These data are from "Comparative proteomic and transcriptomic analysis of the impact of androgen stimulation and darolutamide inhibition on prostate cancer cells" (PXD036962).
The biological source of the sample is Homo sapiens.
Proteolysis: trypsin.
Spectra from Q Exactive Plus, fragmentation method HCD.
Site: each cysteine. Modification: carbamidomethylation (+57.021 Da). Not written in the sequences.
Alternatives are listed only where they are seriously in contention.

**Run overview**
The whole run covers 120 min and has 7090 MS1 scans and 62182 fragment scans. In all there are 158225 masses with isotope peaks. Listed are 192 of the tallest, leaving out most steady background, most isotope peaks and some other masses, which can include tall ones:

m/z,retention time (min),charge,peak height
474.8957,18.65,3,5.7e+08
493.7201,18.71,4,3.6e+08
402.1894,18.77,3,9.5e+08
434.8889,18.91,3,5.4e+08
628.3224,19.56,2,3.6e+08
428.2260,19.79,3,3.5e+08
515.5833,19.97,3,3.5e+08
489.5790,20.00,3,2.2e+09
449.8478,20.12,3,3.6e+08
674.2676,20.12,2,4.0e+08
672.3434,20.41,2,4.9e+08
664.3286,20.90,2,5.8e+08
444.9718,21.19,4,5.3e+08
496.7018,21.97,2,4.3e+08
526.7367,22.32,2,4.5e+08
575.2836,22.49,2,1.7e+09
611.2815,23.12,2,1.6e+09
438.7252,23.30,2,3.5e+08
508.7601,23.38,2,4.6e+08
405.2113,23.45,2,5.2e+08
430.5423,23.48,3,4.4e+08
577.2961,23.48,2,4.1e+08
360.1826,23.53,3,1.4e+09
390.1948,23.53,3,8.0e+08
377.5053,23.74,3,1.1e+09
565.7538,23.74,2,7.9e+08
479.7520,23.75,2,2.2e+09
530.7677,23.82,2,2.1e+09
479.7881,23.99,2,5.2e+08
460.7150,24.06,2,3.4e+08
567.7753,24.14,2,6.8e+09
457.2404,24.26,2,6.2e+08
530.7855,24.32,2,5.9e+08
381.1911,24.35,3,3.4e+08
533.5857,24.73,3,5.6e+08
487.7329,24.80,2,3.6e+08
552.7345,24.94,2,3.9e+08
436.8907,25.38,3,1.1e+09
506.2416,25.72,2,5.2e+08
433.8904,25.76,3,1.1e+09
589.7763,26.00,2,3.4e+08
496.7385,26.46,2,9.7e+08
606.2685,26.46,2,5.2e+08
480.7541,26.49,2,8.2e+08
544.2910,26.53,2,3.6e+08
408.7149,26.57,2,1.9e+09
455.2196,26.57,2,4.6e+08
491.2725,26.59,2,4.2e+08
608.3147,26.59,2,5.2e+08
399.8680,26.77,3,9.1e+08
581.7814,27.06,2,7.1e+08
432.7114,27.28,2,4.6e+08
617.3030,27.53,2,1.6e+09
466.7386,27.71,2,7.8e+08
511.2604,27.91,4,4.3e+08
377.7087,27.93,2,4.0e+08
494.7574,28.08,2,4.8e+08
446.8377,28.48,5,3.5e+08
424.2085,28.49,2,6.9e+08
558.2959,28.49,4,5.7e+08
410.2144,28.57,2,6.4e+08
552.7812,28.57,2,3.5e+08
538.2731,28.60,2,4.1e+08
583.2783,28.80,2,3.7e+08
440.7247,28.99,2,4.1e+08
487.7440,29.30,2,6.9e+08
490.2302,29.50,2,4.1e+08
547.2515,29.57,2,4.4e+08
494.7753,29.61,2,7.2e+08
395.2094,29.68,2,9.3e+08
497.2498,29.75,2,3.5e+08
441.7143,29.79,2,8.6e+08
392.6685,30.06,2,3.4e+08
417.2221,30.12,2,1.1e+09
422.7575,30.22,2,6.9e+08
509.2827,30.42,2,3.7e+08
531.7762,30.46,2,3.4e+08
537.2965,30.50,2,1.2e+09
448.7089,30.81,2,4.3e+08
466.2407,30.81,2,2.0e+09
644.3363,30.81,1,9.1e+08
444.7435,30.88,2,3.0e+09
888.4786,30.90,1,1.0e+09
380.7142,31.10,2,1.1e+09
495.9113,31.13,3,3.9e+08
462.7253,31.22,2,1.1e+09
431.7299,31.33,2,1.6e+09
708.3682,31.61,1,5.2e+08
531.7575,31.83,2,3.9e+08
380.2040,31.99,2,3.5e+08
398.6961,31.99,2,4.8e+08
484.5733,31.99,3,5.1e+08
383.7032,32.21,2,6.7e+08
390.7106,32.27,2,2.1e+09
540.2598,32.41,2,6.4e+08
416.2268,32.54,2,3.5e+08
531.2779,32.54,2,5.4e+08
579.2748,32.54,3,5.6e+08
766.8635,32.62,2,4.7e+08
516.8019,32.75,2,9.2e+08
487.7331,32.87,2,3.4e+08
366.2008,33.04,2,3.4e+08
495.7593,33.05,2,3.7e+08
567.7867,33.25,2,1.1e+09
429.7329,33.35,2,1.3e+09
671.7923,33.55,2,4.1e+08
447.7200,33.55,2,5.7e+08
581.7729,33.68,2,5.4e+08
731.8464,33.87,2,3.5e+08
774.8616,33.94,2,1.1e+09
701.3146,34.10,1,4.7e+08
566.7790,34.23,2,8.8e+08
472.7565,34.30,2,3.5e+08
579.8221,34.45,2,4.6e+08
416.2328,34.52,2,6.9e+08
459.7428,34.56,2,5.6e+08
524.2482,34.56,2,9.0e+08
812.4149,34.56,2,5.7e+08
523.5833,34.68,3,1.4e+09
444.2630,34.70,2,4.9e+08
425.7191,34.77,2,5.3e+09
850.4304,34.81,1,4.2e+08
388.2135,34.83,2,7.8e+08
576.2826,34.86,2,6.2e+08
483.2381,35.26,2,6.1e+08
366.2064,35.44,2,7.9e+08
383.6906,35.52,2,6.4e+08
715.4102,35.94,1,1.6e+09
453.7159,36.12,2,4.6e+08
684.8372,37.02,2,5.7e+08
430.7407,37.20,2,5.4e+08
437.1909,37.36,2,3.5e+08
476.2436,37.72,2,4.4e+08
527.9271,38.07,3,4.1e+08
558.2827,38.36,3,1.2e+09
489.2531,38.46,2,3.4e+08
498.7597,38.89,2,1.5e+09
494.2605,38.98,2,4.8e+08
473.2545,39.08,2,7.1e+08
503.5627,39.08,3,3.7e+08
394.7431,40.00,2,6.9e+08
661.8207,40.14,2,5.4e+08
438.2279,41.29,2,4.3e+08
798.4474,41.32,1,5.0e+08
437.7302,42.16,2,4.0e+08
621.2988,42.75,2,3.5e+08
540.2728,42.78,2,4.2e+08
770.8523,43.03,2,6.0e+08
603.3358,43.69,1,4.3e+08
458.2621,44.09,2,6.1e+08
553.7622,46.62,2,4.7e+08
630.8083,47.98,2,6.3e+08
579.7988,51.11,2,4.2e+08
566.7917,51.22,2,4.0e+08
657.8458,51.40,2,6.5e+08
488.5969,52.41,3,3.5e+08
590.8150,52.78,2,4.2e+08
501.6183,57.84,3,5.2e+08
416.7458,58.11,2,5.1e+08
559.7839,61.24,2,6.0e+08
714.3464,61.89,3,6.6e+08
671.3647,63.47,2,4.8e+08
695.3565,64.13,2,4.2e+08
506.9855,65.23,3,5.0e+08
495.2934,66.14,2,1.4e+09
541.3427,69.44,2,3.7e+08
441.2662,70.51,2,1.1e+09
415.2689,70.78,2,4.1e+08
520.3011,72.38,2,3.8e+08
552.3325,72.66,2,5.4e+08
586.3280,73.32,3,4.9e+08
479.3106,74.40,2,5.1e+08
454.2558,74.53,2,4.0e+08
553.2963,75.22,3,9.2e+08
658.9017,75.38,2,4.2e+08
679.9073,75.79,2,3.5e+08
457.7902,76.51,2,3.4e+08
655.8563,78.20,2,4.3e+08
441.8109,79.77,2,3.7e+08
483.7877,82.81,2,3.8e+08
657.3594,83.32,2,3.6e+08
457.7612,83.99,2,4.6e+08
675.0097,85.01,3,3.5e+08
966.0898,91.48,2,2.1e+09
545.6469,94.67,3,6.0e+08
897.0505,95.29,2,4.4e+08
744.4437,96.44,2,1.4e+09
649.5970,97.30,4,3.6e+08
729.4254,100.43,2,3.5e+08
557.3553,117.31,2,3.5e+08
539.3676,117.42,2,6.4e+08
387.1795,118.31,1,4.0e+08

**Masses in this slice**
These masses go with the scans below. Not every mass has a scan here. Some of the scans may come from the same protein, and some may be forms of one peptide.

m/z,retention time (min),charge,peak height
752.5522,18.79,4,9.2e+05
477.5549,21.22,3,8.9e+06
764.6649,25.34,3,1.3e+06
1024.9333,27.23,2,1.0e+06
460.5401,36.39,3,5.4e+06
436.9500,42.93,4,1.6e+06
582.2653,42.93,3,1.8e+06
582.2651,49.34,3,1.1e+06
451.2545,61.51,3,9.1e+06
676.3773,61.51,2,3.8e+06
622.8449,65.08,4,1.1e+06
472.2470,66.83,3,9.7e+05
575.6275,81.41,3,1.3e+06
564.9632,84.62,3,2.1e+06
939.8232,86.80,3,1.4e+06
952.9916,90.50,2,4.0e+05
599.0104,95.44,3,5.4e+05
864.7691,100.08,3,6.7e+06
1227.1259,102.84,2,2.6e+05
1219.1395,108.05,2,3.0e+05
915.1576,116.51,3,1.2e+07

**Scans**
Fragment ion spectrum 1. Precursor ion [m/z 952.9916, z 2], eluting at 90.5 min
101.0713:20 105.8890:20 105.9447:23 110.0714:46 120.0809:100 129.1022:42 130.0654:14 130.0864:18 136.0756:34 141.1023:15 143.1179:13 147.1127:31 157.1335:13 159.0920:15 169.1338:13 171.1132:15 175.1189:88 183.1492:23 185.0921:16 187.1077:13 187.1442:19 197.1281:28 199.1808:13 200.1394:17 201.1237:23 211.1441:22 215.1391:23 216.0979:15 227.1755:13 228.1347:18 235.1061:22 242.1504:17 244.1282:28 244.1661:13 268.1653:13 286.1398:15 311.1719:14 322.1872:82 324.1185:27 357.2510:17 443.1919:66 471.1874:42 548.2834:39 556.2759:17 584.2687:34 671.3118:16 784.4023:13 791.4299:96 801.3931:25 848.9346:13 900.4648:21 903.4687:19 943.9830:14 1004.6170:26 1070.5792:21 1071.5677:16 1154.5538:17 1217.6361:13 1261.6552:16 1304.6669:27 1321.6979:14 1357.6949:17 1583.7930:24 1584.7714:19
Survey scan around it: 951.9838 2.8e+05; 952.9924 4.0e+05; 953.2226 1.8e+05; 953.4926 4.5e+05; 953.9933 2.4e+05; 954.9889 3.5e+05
Assignment: (pyro)-QPDFISFGLVGGRPEFR (99%)
Identified fragments:
101.0713	imm. Q
120.0809	imm. F
143.1179	int GL-CO
171.1132	int GL
175.1189	y1
201.1237	int IS
235.1061	int SF
322.1872	y2
324.1185	b3
443.1919	a4
471.1874	b4
548.2834	y4
556.2759	a5
584.2687	b5
671.3118	b6
791.4299	y14++
801.3931	y7-NH3
848.9346	y15++
900.4648	y8-NH3
943.9830	p-H2O++
1070.5792	y10-NH3
1217.6361	y11-NH3
1304.6669	y12-NH3
1321.6979	y12
1357.6949	b13
1583.7930	b15

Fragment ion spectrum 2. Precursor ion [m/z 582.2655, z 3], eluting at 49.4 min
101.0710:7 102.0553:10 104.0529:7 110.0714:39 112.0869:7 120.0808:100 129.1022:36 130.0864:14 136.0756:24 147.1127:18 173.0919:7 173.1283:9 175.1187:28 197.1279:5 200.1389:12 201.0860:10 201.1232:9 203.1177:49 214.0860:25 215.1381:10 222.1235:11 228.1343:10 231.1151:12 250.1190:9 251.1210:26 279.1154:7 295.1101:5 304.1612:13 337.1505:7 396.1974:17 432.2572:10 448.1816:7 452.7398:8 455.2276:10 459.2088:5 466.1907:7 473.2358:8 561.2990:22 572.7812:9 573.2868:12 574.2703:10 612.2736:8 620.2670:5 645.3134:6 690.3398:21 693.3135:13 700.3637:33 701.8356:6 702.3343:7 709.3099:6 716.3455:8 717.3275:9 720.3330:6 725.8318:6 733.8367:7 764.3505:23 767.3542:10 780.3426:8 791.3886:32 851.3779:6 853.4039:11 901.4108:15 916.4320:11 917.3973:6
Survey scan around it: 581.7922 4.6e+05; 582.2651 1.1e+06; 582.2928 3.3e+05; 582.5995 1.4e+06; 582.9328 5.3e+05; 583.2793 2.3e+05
Assignment: FM(ox)NLANHHAMWNSR (70%); else FMNLANHHAM(ox)WNSR (20%)
Too few site-determining ions to place the modification firmly.
Identified fragments for the leading candidate:
104.0529	imm. M
110.0714	imm. H
112.0869	imm. R-NH3
120.0808	imm. F
175.1187	y1
295.1101	b2
612.2736	y10++
693.3135	y5
717.3275	y12-NH3++
725.8318	y12++
764.3505	y6
901.4108	y7

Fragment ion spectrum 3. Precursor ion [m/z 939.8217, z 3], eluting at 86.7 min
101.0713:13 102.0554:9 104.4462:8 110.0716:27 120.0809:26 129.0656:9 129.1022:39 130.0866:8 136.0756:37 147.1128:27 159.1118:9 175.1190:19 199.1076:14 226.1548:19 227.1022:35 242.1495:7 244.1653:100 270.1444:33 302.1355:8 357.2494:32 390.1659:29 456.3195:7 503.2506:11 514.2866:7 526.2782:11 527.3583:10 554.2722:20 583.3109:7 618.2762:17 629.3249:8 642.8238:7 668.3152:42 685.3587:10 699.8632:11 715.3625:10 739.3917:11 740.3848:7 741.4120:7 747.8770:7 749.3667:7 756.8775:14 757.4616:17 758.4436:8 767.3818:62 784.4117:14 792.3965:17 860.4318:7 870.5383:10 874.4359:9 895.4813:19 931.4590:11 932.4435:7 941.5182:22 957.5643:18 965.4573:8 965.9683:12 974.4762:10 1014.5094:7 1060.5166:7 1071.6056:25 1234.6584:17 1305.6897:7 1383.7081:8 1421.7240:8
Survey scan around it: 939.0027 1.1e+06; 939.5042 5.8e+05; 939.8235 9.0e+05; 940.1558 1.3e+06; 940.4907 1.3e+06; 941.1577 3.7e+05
Assignment: (fo)-IQFHNVKPEYLDAYNSLTEAVLPK (90%)
Identified fragments:
101.0713	imm. Q
102.0554	imm. E
110.0716	imm. H
120.0809	imm. F
129.1022	y1-H2O
130.0866	y1-NH3
136.0756	imm. Y
147.1128	y1
199.1076	int PE-CO
226.1548	y2-H2O
227.1022	int PE
242.1495	a2
244.1653	y2
270.1444	b2
302.1355	int TEA
357.2494	y3
390.1659	int PEY
456.3195	y4
503.2506	int PEYL
526.2782	a4
527.3583	y5
554.2722	b4
618.2762	int PEYLD
642.8238	b10++
668.3152	b5
739.3917	a6
747.8770	b12-H2O++
749.3667	b6-H2O
756.8775	b12++
767.3818	b6
792.3965	b13++
870.5383	y8
895.4813	b7
957.5643	y9
965.4573	b16-H2O++
974.4762	b16++
1071.6056	y10
1234.6584	y11
1305.6897	y12

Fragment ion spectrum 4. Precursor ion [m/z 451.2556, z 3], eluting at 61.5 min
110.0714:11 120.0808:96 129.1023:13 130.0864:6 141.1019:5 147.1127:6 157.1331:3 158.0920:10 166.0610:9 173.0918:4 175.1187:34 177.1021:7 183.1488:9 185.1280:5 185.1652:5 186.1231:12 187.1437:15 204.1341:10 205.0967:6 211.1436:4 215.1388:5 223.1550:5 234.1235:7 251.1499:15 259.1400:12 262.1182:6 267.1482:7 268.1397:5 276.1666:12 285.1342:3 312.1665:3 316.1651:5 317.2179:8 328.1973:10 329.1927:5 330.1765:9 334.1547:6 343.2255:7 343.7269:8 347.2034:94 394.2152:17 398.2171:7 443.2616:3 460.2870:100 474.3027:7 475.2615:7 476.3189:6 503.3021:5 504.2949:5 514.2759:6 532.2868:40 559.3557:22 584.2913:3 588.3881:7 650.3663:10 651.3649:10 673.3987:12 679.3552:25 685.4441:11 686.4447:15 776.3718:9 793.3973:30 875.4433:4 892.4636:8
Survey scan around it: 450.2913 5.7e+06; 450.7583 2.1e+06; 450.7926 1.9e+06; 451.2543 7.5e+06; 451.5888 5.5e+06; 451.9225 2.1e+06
Assignment: KGAAFGFNVIATR (99%)
Identified fragments:
120.0808	b3-H2O++
157.1331	int IA-CO
158.0920	y1-NH3
173.0918	int AT
175.1187	y1
177.1021	int FG-CO
185.1280	int IA
186.1231	b2
205.0967	int FG
234.1235	int FN-CO
259.1400	y2-NH3
262.1182	int FN
276.1666	y2
328.1973	b4
329.1927	y3-H2O
330.1765	y3-NH3
347.2034	y3
443.2616	y4-NH3
460.2870	y4
475.2615	b5
504.2949	a6
514.2759	b6-H2O
532.2868	b6
559.3557	y5
651.3649	a7
673.3987	y6
679.3552	b7
776.3718	b8-NH3
793.3973	b8
875.4433	b9-NH3
892.4636	b9

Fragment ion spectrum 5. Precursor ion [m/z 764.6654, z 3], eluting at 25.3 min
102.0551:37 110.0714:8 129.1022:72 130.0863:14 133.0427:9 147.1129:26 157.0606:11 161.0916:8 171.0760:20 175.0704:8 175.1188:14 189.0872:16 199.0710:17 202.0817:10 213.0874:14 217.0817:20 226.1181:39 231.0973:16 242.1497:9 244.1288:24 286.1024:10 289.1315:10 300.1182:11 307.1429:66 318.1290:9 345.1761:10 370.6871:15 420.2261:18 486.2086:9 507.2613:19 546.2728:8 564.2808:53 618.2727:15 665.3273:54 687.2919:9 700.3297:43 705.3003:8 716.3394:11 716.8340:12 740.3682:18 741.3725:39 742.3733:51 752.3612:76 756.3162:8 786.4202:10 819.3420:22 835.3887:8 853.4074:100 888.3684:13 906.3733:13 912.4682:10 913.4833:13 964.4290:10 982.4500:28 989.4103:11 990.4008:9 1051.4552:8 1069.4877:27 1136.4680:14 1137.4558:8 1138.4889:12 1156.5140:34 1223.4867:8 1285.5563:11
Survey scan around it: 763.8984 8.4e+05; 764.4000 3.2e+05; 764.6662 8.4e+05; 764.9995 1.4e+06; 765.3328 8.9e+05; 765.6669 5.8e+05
Assignment: DKTGTDSNSTESSETSTGSLCK (99%)
Identified fragments:
102.0551	imm. E
129.1022	y1-H2O
130.0863	y1-NH3
133.0427	imm. C(cam)
147.1129	y1
157.0606	int SS-H2O
161.0916	int ST-CO
171.0760	int ST-H2O
175.0704	int SS
189.0872	int ST
199.0710	int TD-H2O
202.0817	int SN
213.0874	int TE-H2O
217.0817	int TD
226.1181	b2-H2O
231.0973	int TE
244.1288	b2
289.1315	y2-H2O
300.1182	int STE-H2O
307.1429	y2
318.1290	int STE
345.1761	b3
420.2261	y3
507.2613	y4
546.2728	y5-H2O
564.2808	y5
618.2727	b6
665.3273	y6
687.2919	b7-H2O
705.3003	b7
752.3612	y7
819.3420	b8
835.3887	y8-H2O
853.4074	y8
888.3684	b9-H2O
906.3733	b9
982.4500	y9
989.4103	b10-H2O
990.4008	b10-NH3
1069.4877	y10
1136.4680	b11
1156.5140	y11
1285.5563	y12

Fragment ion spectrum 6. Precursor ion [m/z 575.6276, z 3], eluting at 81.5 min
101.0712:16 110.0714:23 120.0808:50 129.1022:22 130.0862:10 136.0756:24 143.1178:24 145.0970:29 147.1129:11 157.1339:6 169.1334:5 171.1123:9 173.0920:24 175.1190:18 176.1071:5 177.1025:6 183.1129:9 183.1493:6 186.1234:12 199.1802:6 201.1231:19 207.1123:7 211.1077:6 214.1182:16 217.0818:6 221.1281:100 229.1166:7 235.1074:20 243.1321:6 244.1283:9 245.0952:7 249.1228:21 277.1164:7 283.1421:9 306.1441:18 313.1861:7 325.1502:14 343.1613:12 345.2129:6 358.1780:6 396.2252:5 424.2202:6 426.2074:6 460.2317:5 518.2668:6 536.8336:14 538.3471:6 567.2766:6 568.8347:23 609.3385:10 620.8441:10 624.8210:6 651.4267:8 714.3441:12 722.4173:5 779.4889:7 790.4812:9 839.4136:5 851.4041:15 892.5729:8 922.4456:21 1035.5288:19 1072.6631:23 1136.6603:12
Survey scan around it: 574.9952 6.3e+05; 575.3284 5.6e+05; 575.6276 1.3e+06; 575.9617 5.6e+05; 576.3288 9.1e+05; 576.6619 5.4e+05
Assignment: TFEVNVLAHFW(diox)TTK (85%)
Identified fragments:
110.0714	imm. H
120.0808	imm. F
129.1022	y1-H2O
130.0862	y1-NH3
147.1129	y1
221.1281	a2
249.1228	b2
313.1861	int VNV
325.1502	int EVN-H2O
343.1613	int EVN
426.2074	y6++
518.2668	y8++
567.2766	y4
624.8210	y10++
714.3441	y5
851.4041	y6
922.4456	y7
1035.5288	y8

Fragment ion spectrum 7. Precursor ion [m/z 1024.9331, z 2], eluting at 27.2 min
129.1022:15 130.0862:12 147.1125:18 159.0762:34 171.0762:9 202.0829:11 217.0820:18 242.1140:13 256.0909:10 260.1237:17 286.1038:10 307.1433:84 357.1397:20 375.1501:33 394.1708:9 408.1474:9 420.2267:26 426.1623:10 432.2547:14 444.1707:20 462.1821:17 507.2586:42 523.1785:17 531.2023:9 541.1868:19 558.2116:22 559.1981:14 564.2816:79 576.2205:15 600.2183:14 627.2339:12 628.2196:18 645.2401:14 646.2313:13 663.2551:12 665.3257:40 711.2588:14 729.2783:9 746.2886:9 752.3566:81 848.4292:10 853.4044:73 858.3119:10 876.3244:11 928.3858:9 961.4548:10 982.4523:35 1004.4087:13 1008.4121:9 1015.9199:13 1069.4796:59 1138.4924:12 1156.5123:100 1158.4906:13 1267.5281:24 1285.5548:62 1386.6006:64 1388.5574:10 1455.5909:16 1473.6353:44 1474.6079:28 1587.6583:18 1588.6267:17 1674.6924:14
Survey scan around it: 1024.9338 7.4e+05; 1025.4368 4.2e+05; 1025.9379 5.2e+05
Compared with scan 5, this peptide measures about 243.12 Da lighter. Shared peaks include that scan's y5, y6, y7, y8, y9, y10, y11 and y12. Moved by the same mass: scan 5's b6 to 375.1501 (b4 here), b7 to 462.1821 (b5 here), b8 to 576.2205 (b6 here), b9 to 663.2551 (b7 here).
Assignment: TGTDSNSTESSETSTGSLCK (99%)
Identified fragments:
129.1022	y1-H2O
130.0862	y1-NH3
147.1125	y1
159.0762	b2
202.0829	int SN
217.0820	int TD
242.1140	b3-H2O
260.1237	b3
307.1433	y2
357.1397	b4-H2O
375.1501	b4
420.2267	y3
444.1707	b5-H2O
462.1821	b5
507.2586	y4
558.2116	b6-H2O
559.1981	b6-NH3
564.2816	y5
576.2205	b6
645.2401	b7-H2O
646.2313	b7-NH3
663.2551	b7
665.3257	y6
746.2886	b8-H2O
752.3566	y7
853.4044	y8
876.3244	b9-NH3
982.4523	y9
1015.9199	p-H2O++
1069.4796	y10
1138.4924	y11-H2O
1156.5123	y11
1285.5548	y12
1386.6006	y13
1473.6353	y14

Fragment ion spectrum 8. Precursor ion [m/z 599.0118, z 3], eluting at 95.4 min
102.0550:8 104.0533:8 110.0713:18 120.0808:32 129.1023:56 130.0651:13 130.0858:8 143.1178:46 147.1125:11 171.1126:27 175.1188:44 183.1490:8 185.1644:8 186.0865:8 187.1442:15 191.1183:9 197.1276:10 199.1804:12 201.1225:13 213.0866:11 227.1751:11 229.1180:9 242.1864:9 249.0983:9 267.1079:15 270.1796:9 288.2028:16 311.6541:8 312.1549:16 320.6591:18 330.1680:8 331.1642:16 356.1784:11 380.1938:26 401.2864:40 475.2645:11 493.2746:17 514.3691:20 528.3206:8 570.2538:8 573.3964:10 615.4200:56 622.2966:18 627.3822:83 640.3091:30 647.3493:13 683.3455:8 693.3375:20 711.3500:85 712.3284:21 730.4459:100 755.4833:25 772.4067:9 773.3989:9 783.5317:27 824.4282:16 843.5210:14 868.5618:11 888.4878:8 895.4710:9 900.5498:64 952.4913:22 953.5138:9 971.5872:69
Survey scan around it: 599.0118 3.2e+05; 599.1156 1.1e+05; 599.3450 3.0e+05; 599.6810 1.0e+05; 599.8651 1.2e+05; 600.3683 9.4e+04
Assignment: EHLLM(ox)ALAGIDTLLIR (99%)
Identified fragments:
102.0550	a1
104.0533	imm. M
110.0713	imm. H
143.1178	int GI-CO
171.1126	int GI
175.1188	y1
199.1804	int LL-CO
201.1225	int ID-CO
227.1751	int LL
229.1180	int ID
249.0983	b2-H2O
267.1079	b2
288.2028	y2
311.6541	b5-H2O++
312.1549	int IDT-H2O
320.6591	b5++
330.1680	int IDT
356.1784	b6++
380.1938	b3
401.2864	y3
475.2645	b4-H2O
493.2746	b4
514.3691	y4
615.4200	y5
622.2966	b5-H2O
640.3091	b5
647.3493	b6-CH4SO
693.3375	b6-H2O
711.3500	b6
730.4459	y6
824.4282	b7
843.5210	y7
888.4878	b9-CH4SO
895.4710	b8
900.5498	y8
952.4913	b9
971.5872	y9

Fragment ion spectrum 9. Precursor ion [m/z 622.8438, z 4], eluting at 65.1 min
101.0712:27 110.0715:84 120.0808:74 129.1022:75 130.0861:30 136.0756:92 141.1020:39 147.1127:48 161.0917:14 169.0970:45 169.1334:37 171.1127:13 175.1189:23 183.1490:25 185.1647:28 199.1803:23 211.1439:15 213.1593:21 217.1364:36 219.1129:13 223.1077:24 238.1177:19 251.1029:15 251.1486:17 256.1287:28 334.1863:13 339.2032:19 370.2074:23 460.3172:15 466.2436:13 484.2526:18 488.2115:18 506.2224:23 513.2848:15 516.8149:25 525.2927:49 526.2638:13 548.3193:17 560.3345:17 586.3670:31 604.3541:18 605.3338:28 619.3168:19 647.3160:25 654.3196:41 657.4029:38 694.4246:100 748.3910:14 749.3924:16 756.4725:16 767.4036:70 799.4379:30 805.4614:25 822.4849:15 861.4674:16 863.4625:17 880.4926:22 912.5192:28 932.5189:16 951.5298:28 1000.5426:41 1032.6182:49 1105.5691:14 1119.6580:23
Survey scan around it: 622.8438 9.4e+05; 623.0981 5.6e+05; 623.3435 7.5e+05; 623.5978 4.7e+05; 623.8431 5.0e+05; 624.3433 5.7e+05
Assignment: TSSIHQLIAPASYSPIQPHSLIK (99%)
Identified fragments:
101.0712	imm. Q
110.0715	imm. H
129.1022	y1-H2O
130.0861	y1-NH3
136.0756	imm. Y
141.1020	int AP-CO
147.1127	y1
161.0917	a2
169.0970	int AP
183.1490	int PI-CO
211.1439	int PI
223.1077	int SY-CO
238.1177	int PAS-H2O
251.1029	int SY
251.1486	int IH
256.1287	int PAS
339.2032	y6-NH3++
460.3172	y4
466.2436	int SIHQ
506.2224	int PASYS
513.2848	y14+++
516.8149	y9++
526.2638	b5
548.3193	int PHSLI
560.3345	y10++
654.3196	b6
694.4246	y6
749.3924	b7-H2O
767.4036	b7
805.4614	y7-NH3
822.4849	y7
863.4625	b8-NH3
880.4926	b8
951.5298	b9
1032.6182	y9
1119.6580	y10

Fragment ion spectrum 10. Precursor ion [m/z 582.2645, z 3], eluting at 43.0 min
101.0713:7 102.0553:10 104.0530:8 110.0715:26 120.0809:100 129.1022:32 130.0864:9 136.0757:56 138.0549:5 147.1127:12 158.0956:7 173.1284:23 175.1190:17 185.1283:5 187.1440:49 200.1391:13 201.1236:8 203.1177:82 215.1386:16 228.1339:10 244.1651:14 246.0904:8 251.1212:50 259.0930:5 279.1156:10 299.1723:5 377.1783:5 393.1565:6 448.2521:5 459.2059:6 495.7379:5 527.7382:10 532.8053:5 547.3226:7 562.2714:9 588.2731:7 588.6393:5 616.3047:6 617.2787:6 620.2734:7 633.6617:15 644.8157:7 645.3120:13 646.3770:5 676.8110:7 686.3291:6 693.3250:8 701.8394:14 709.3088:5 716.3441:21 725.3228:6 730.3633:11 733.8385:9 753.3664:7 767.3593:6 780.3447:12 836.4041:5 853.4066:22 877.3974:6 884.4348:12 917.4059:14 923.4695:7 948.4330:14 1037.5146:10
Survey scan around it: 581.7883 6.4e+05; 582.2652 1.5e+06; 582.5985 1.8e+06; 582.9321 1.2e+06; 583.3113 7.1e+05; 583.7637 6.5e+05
Assignment: FMNLANHHAM(ox)WNSR (99%)
Identified fragments:
104.0530	imm. M
110.0715	imm. H
120.0809	imm. F
175.1190	y1
251.1212	a2
279.1156	b2
299.1723	int NLA
393.1565	b3
459.2059	y7++
495.7379	y8-CH4SO++
527.7382	y8++
562.2714	y4
588.2731	y10-CH4SO++
620.2734	y10++
644.8157	y11-CH4SO++
645.3120	y5-CH4SO
676.8110	y11++
701.8394	y12-CH4SO++
709.3088	y5
716.3441	y6-CH4SO
725.3228	y12-NH3++
733.8385	y12++
780.3447	y6
853.4066	y7-CH4SO
917.4059	y7
Probable co-eluting peptide: TLAM(ox)LDEEPK, 2+, precursor 581.79. Ions: y1 147.1127, b2 215.1386, y2 244.1651, y5 617.2787, y6 730.3633, y7 877.3974, y8 948.4330

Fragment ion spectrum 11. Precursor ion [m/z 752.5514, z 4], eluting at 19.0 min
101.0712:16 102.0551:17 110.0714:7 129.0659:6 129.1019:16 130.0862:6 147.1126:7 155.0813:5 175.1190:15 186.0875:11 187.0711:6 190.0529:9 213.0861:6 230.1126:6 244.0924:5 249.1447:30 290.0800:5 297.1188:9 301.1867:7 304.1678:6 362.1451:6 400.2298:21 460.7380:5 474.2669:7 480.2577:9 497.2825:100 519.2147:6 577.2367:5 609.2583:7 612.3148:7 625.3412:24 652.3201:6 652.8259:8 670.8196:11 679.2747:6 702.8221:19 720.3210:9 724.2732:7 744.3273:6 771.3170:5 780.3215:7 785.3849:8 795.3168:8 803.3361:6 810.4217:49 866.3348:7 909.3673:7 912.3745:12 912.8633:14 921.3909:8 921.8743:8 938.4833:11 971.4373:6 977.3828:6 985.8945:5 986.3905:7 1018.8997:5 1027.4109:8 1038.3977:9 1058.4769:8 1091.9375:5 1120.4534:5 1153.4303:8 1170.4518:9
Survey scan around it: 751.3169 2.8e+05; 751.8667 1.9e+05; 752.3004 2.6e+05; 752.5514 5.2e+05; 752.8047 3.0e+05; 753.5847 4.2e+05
Assignment: QAGEAHM(ox)AADGETN(deam)GSCENSDASSHANAAK picked at isotope +2 (55%)
Identified fragments:
101.0712	a1
102.0551	imm. E
110.0714	imm. H
129.1019	y1-H2O
130.0862	y1-NH3
147.1126	y1
362.1451	b7-H2O++
474.2669	y5
519.2147	b11-H2O++
577.2367	b6-NH3
724.2732	b7-NH3
785.3849	y8
795.3168	b8-NH3
803.3361	y16++
866.3348	b9-NH3
971.4373	y10
1038.3977	b11-NH3
1058.4769	y11
1120.4534	b12-CH4SO

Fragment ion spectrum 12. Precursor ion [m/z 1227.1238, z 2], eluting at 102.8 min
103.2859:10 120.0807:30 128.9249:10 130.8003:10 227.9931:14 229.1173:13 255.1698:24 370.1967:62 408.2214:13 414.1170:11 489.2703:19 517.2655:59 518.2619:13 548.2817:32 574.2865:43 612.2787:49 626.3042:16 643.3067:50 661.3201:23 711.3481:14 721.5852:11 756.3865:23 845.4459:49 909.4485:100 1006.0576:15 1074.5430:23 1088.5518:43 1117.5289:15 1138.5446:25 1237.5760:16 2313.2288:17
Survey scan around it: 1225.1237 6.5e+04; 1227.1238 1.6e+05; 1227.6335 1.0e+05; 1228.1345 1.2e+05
Assignment: (fo)-LLDFGSLSNLQVTQPTVGM(ox)NFK (90%)
Identified fragments:
120.0807	imm. F
229.1173	int LD
255.1698	b2
370.1967	b3
408.2214	y3
489.2703	a4
517.2655	b4
548.2817	y5-CH4SO
574.2865	b5
612.2787	y5
643.3067	b6-H2O
661.3201	b6
711.3481	y6
756.3865	b7-H2O
845.4459	y8-CH4SO
909.4485	y8
1088.5518	b10
1138.5446	y10

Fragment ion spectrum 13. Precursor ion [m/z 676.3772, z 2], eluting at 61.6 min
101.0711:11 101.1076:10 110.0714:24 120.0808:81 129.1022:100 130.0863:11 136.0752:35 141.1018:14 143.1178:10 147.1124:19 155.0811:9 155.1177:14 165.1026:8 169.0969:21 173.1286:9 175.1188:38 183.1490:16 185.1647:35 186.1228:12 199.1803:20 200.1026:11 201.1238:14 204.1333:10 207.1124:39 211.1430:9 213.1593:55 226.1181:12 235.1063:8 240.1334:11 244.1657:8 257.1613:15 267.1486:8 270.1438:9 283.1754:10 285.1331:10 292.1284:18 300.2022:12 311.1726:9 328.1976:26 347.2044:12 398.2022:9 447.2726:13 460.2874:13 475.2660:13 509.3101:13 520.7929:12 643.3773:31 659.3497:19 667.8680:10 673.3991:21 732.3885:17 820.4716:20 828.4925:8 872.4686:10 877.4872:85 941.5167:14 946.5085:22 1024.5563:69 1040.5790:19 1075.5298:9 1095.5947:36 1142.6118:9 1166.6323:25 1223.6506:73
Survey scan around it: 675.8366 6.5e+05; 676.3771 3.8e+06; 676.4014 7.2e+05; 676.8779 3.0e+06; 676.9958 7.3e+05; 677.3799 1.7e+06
The same neutral mass as scan 4, at another charge and at about the same time. The peaks in common include that scan's b2, b4, b5, y1, y3, y4 and y6.
Assignment: KGAAFGFNVIATR (99%)
Identified fragments:
101.1076	a1
120.0808	imm. F
169.0969	b2-NH3
175.1188	y1
185.1647	int VI-CO
186.1228	b2
200.1026	int GAA
213.1593	int VI
240.1334	b3-NH3
257.1613	b3
300.2022	a4
311.1726	b4-NH3
328.1976	b4
347.2044	y3
447.2726	a5
460.2874	y4
475.2660	b5
667.8680	p-NH3++
673.3991	y6
820.4716	y7
877.4872	y8
1024.5563	y9
1095.5947	y10
1166.6323	y11
1223.6506	y12

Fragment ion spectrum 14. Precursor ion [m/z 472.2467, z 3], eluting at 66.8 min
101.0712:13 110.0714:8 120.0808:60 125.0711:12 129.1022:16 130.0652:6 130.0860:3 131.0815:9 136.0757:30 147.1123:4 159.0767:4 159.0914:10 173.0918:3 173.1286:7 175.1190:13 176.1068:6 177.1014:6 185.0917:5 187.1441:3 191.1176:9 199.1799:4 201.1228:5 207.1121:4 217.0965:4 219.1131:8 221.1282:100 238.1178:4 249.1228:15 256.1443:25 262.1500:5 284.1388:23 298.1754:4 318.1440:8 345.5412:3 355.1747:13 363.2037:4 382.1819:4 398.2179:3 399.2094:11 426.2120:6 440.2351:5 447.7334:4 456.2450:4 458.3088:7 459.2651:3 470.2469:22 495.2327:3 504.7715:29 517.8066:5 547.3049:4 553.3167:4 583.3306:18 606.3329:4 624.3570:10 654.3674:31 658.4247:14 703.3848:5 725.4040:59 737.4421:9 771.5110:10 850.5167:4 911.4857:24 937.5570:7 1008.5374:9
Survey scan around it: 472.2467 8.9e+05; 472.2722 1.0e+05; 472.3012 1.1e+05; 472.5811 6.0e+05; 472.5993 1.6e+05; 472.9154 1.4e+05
Assignment: TFSAPWAALAHSR (99%)
Identified fragments:
110.0714	imm. H
120.0808	imm. F
131.0815	int SA-CO
159.0767	int SA
159.0914	imm. W
175.1190	y1
221.1282	a2
249.1228	b2
256.1443	int PW-CO
262.1500	y2
284.1388	int PW
318.1440	b3-H2O
355.1747	int APW
363.2037	y7++
382.1819	y3-NH3
399.2094	y3
426.2120	int APWA
447.7334	y8-NH3++
456.2450	y8++
470.2469	y4
504.7715	y9++
583.3306	y5
654.3674	y6
725.4040	y7
911.4857	y8
1008.5374	y9

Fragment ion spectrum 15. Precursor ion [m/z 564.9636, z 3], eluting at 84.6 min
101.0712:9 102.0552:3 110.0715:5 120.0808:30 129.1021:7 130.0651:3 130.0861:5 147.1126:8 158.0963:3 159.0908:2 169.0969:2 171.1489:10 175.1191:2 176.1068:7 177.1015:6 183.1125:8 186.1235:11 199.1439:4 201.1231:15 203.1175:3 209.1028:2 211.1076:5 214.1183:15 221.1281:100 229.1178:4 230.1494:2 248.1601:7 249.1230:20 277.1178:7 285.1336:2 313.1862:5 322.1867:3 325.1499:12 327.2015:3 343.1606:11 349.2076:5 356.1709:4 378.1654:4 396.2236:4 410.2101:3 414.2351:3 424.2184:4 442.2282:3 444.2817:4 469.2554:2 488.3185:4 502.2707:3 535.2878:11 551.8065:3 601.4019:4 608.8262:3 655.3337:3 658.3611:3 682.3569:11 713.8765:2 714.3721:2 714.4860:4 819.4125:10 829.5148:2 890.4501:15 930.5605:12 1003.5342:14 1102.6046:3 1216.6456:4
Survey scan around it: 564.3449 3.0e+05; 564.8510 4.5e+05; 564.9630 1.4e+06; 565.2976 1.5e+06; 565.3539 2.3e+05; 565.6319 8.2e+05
Compared with scan 6, the neutral mass is about 31.99 Da lighter. The peaks in common include scan 6's b2 and y1. Moved by the same mass, divided by the ion's charge: that scan's y4 to 535.2878, y5 to 682.3569, y6 to 819.4125, y6++ to 410.2101, y7 to 890.4501.
Assignment: TFEVNVLAHFWTTK (99%)
Identified fragments:
102.0552	imm. E
110.0715	imm. H
120.0808	imm. F
129.1021	y1-H2O
130.0861	y1-NH3
147.1126	y1
159.0908	imm. W
186.1235	int VN-CO
201.1231	int EV-CO
209.1028	int AH
211.1076	int EV-H2O
214.1183	int VN
221.1281	a2
229.1178	int EV
230.1494	y2-H2O
248.1601	y2
249.1230	b2
277.1178	int FE
285.1336	int HF
313.1862	int VNV
322.1867	int LAH
325.1499	int EVN-H2O
327.2015	int NVL
343.1606	int EVN
349.2076	y3
356.1709	int AHF
378.1654	b3
410.2101	y6++
442.2282	int EVNV
469.2554	int LAHF
502.2707	y8++
535.2878	y4
551.8065	y9++
608.8262	y10++
658.3611	y11++
682.3569	y5
713.8765	y12-H2O++
714.3721	y12-H2O++ 13C
819.4125	y6
890.4501	y7
1003.5342	y8
1102.6046	y9
1216.6456	y10
Probable co-eluting peptide: VVTDLISLIR, 2+, precursor 564.85. Ions: y1 175.1191, b2 199.1439, y4 488.3185, y5 601.4019, y6 714.4860, y7 829.5148, y8 930.5605

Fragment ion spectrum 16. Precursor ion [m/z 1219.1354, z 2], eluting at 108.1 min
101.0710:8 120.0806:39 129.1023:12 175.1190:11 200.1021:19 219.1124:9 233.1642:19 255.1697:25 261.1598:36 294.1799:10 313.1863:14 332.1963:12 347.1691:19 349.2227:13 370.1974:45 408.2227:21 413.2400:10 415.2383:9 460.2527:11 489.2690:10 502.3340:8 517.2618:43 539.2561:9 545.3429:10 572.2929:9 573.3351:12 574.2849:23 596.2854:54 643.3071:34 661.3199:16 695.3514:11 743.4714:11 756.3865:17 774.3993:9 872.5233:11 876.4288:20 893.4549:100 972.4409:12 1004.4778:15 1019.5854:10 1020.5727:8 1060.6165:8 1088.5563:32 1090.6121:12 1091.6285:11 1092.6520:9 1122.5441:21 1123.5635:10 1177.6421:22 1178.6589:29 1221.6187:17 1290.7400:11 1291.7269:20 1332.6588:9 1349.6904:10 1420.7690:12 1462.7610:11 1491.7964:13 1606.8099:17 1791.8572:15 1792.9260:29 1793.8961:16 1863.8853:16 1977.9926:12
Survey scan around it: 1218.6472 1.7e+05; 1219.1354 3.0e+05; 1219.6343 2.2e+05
Relative to scan 12, this peptide measures about 15.98 Da lighter. Recurring here: that scan's b2, b3, b4, b5, b6, b10 and y3. Moved by the same mass: scan 12's y8 to 893.4549, y10 to 1122.5441.
Assignment: (fo)-LLDFGSLSNLQVTQPTVGMNFK (90%)
Identified fragments:
101.0710	imm. Q
120.0806	imm. F
129.1023	y1-H2O
255.1697	b2
294.1799	y2
370.1974	b3
408.2227	y3
489.2690	a4
517.2618	b4
539.2561	y4
574.2849	b5
596.2854	y5
643.3071	b6-H2O
661.3199	b6
695.3514	y6
756.3865	b7-H2O
774.3993	b7
876.4288	y8-NH3
893.4549	y8
1004.4778	y9-NH3
1088.5563	b10
1122.5441	y10
1221.6187	y11
1332.6588	y12-NH3
1349.6904	y12
1462.7610	y13

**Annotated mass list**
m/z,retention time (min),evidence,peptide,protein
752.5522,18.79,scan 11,QAGEAHM(ox)AADGETN(deam)GSCENSDASSHANAAK picked at isotope +2 (uncertain),"EHMT1, if the peptide is right"
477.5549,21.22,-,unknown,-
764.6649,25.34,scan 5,DKTGTDSNSTESSETSTGSLCK,FNBP4
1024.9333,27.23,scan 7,TGTDSNSTESSETSTGSLCK,FNBP4
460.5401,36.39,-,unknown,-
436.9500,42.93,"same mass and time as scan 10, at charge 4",FMNLANHHAM(ox)WNSR,ECPAS
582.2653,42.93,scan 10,FMNLANHHAM(ox)WNSR,ECPAS
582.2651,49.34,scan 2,FM(ox)NLANHHAMWNSR (site uncertain),ECPAS
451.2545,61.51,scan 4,KGAAFGFNVIATR,ECPAS
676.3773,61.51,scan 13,KGAAFGFNVIATR,ECPAS
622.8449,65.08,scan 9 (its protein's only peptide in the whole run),TSSIHQLIAPASYSPIQPHSLIK,PHC3 (rests on one peptide)
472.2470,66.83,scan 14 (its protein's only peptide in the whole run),TFSAPWAALAHSR,TMCO4 (rests on one peptide)
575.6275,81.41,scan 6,TFEVNVLAHFW(diox)TTK,HSD17B11
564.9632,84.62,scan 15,TFEVNVLAHFWTTK,HSD17B11
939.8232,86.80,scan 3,(fo)-IQFHNVKPEYLDAYNSLTEAVLPK,NIPSNAP1
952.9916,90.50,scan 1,(pyro)-QPDFISFGLVGGRPEFR,HSPG2
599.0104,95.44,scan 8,EHLLM(ox)ALAGIDTLLIR,HSPG2
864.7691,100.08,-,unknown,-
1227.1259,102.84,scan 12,(fo)-LLDFGSLSNLQVTQPTVGM(ox)NFK,RPS17
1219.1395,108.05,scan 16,(fo)-LLDFGSLSNLQVTQPTVGMNFK,RPS17
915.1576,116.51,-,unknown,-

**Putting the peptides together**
- Scans 1 and 8: 2 peptides of Basement membrane-specific heparan sulfate proteoglycan core protein (HSPG2, P98160). These scans cover residues 1075-1090 and 3720-3736 of its 4391 residues.
- Scans 2, 4, 10 and 13: 2 peptides of Proteasome adapter and scaffold protein ECM29 (ECPAS, Q5VYK3). These scans cover residues 1085-1111 of its 1845 residues.
- Scans 5 and 7: 2 peptides of Formin-binding protein 4 (FNBP4, Q8N3X1). These scans cover residues 653-674 of its 1017 residues.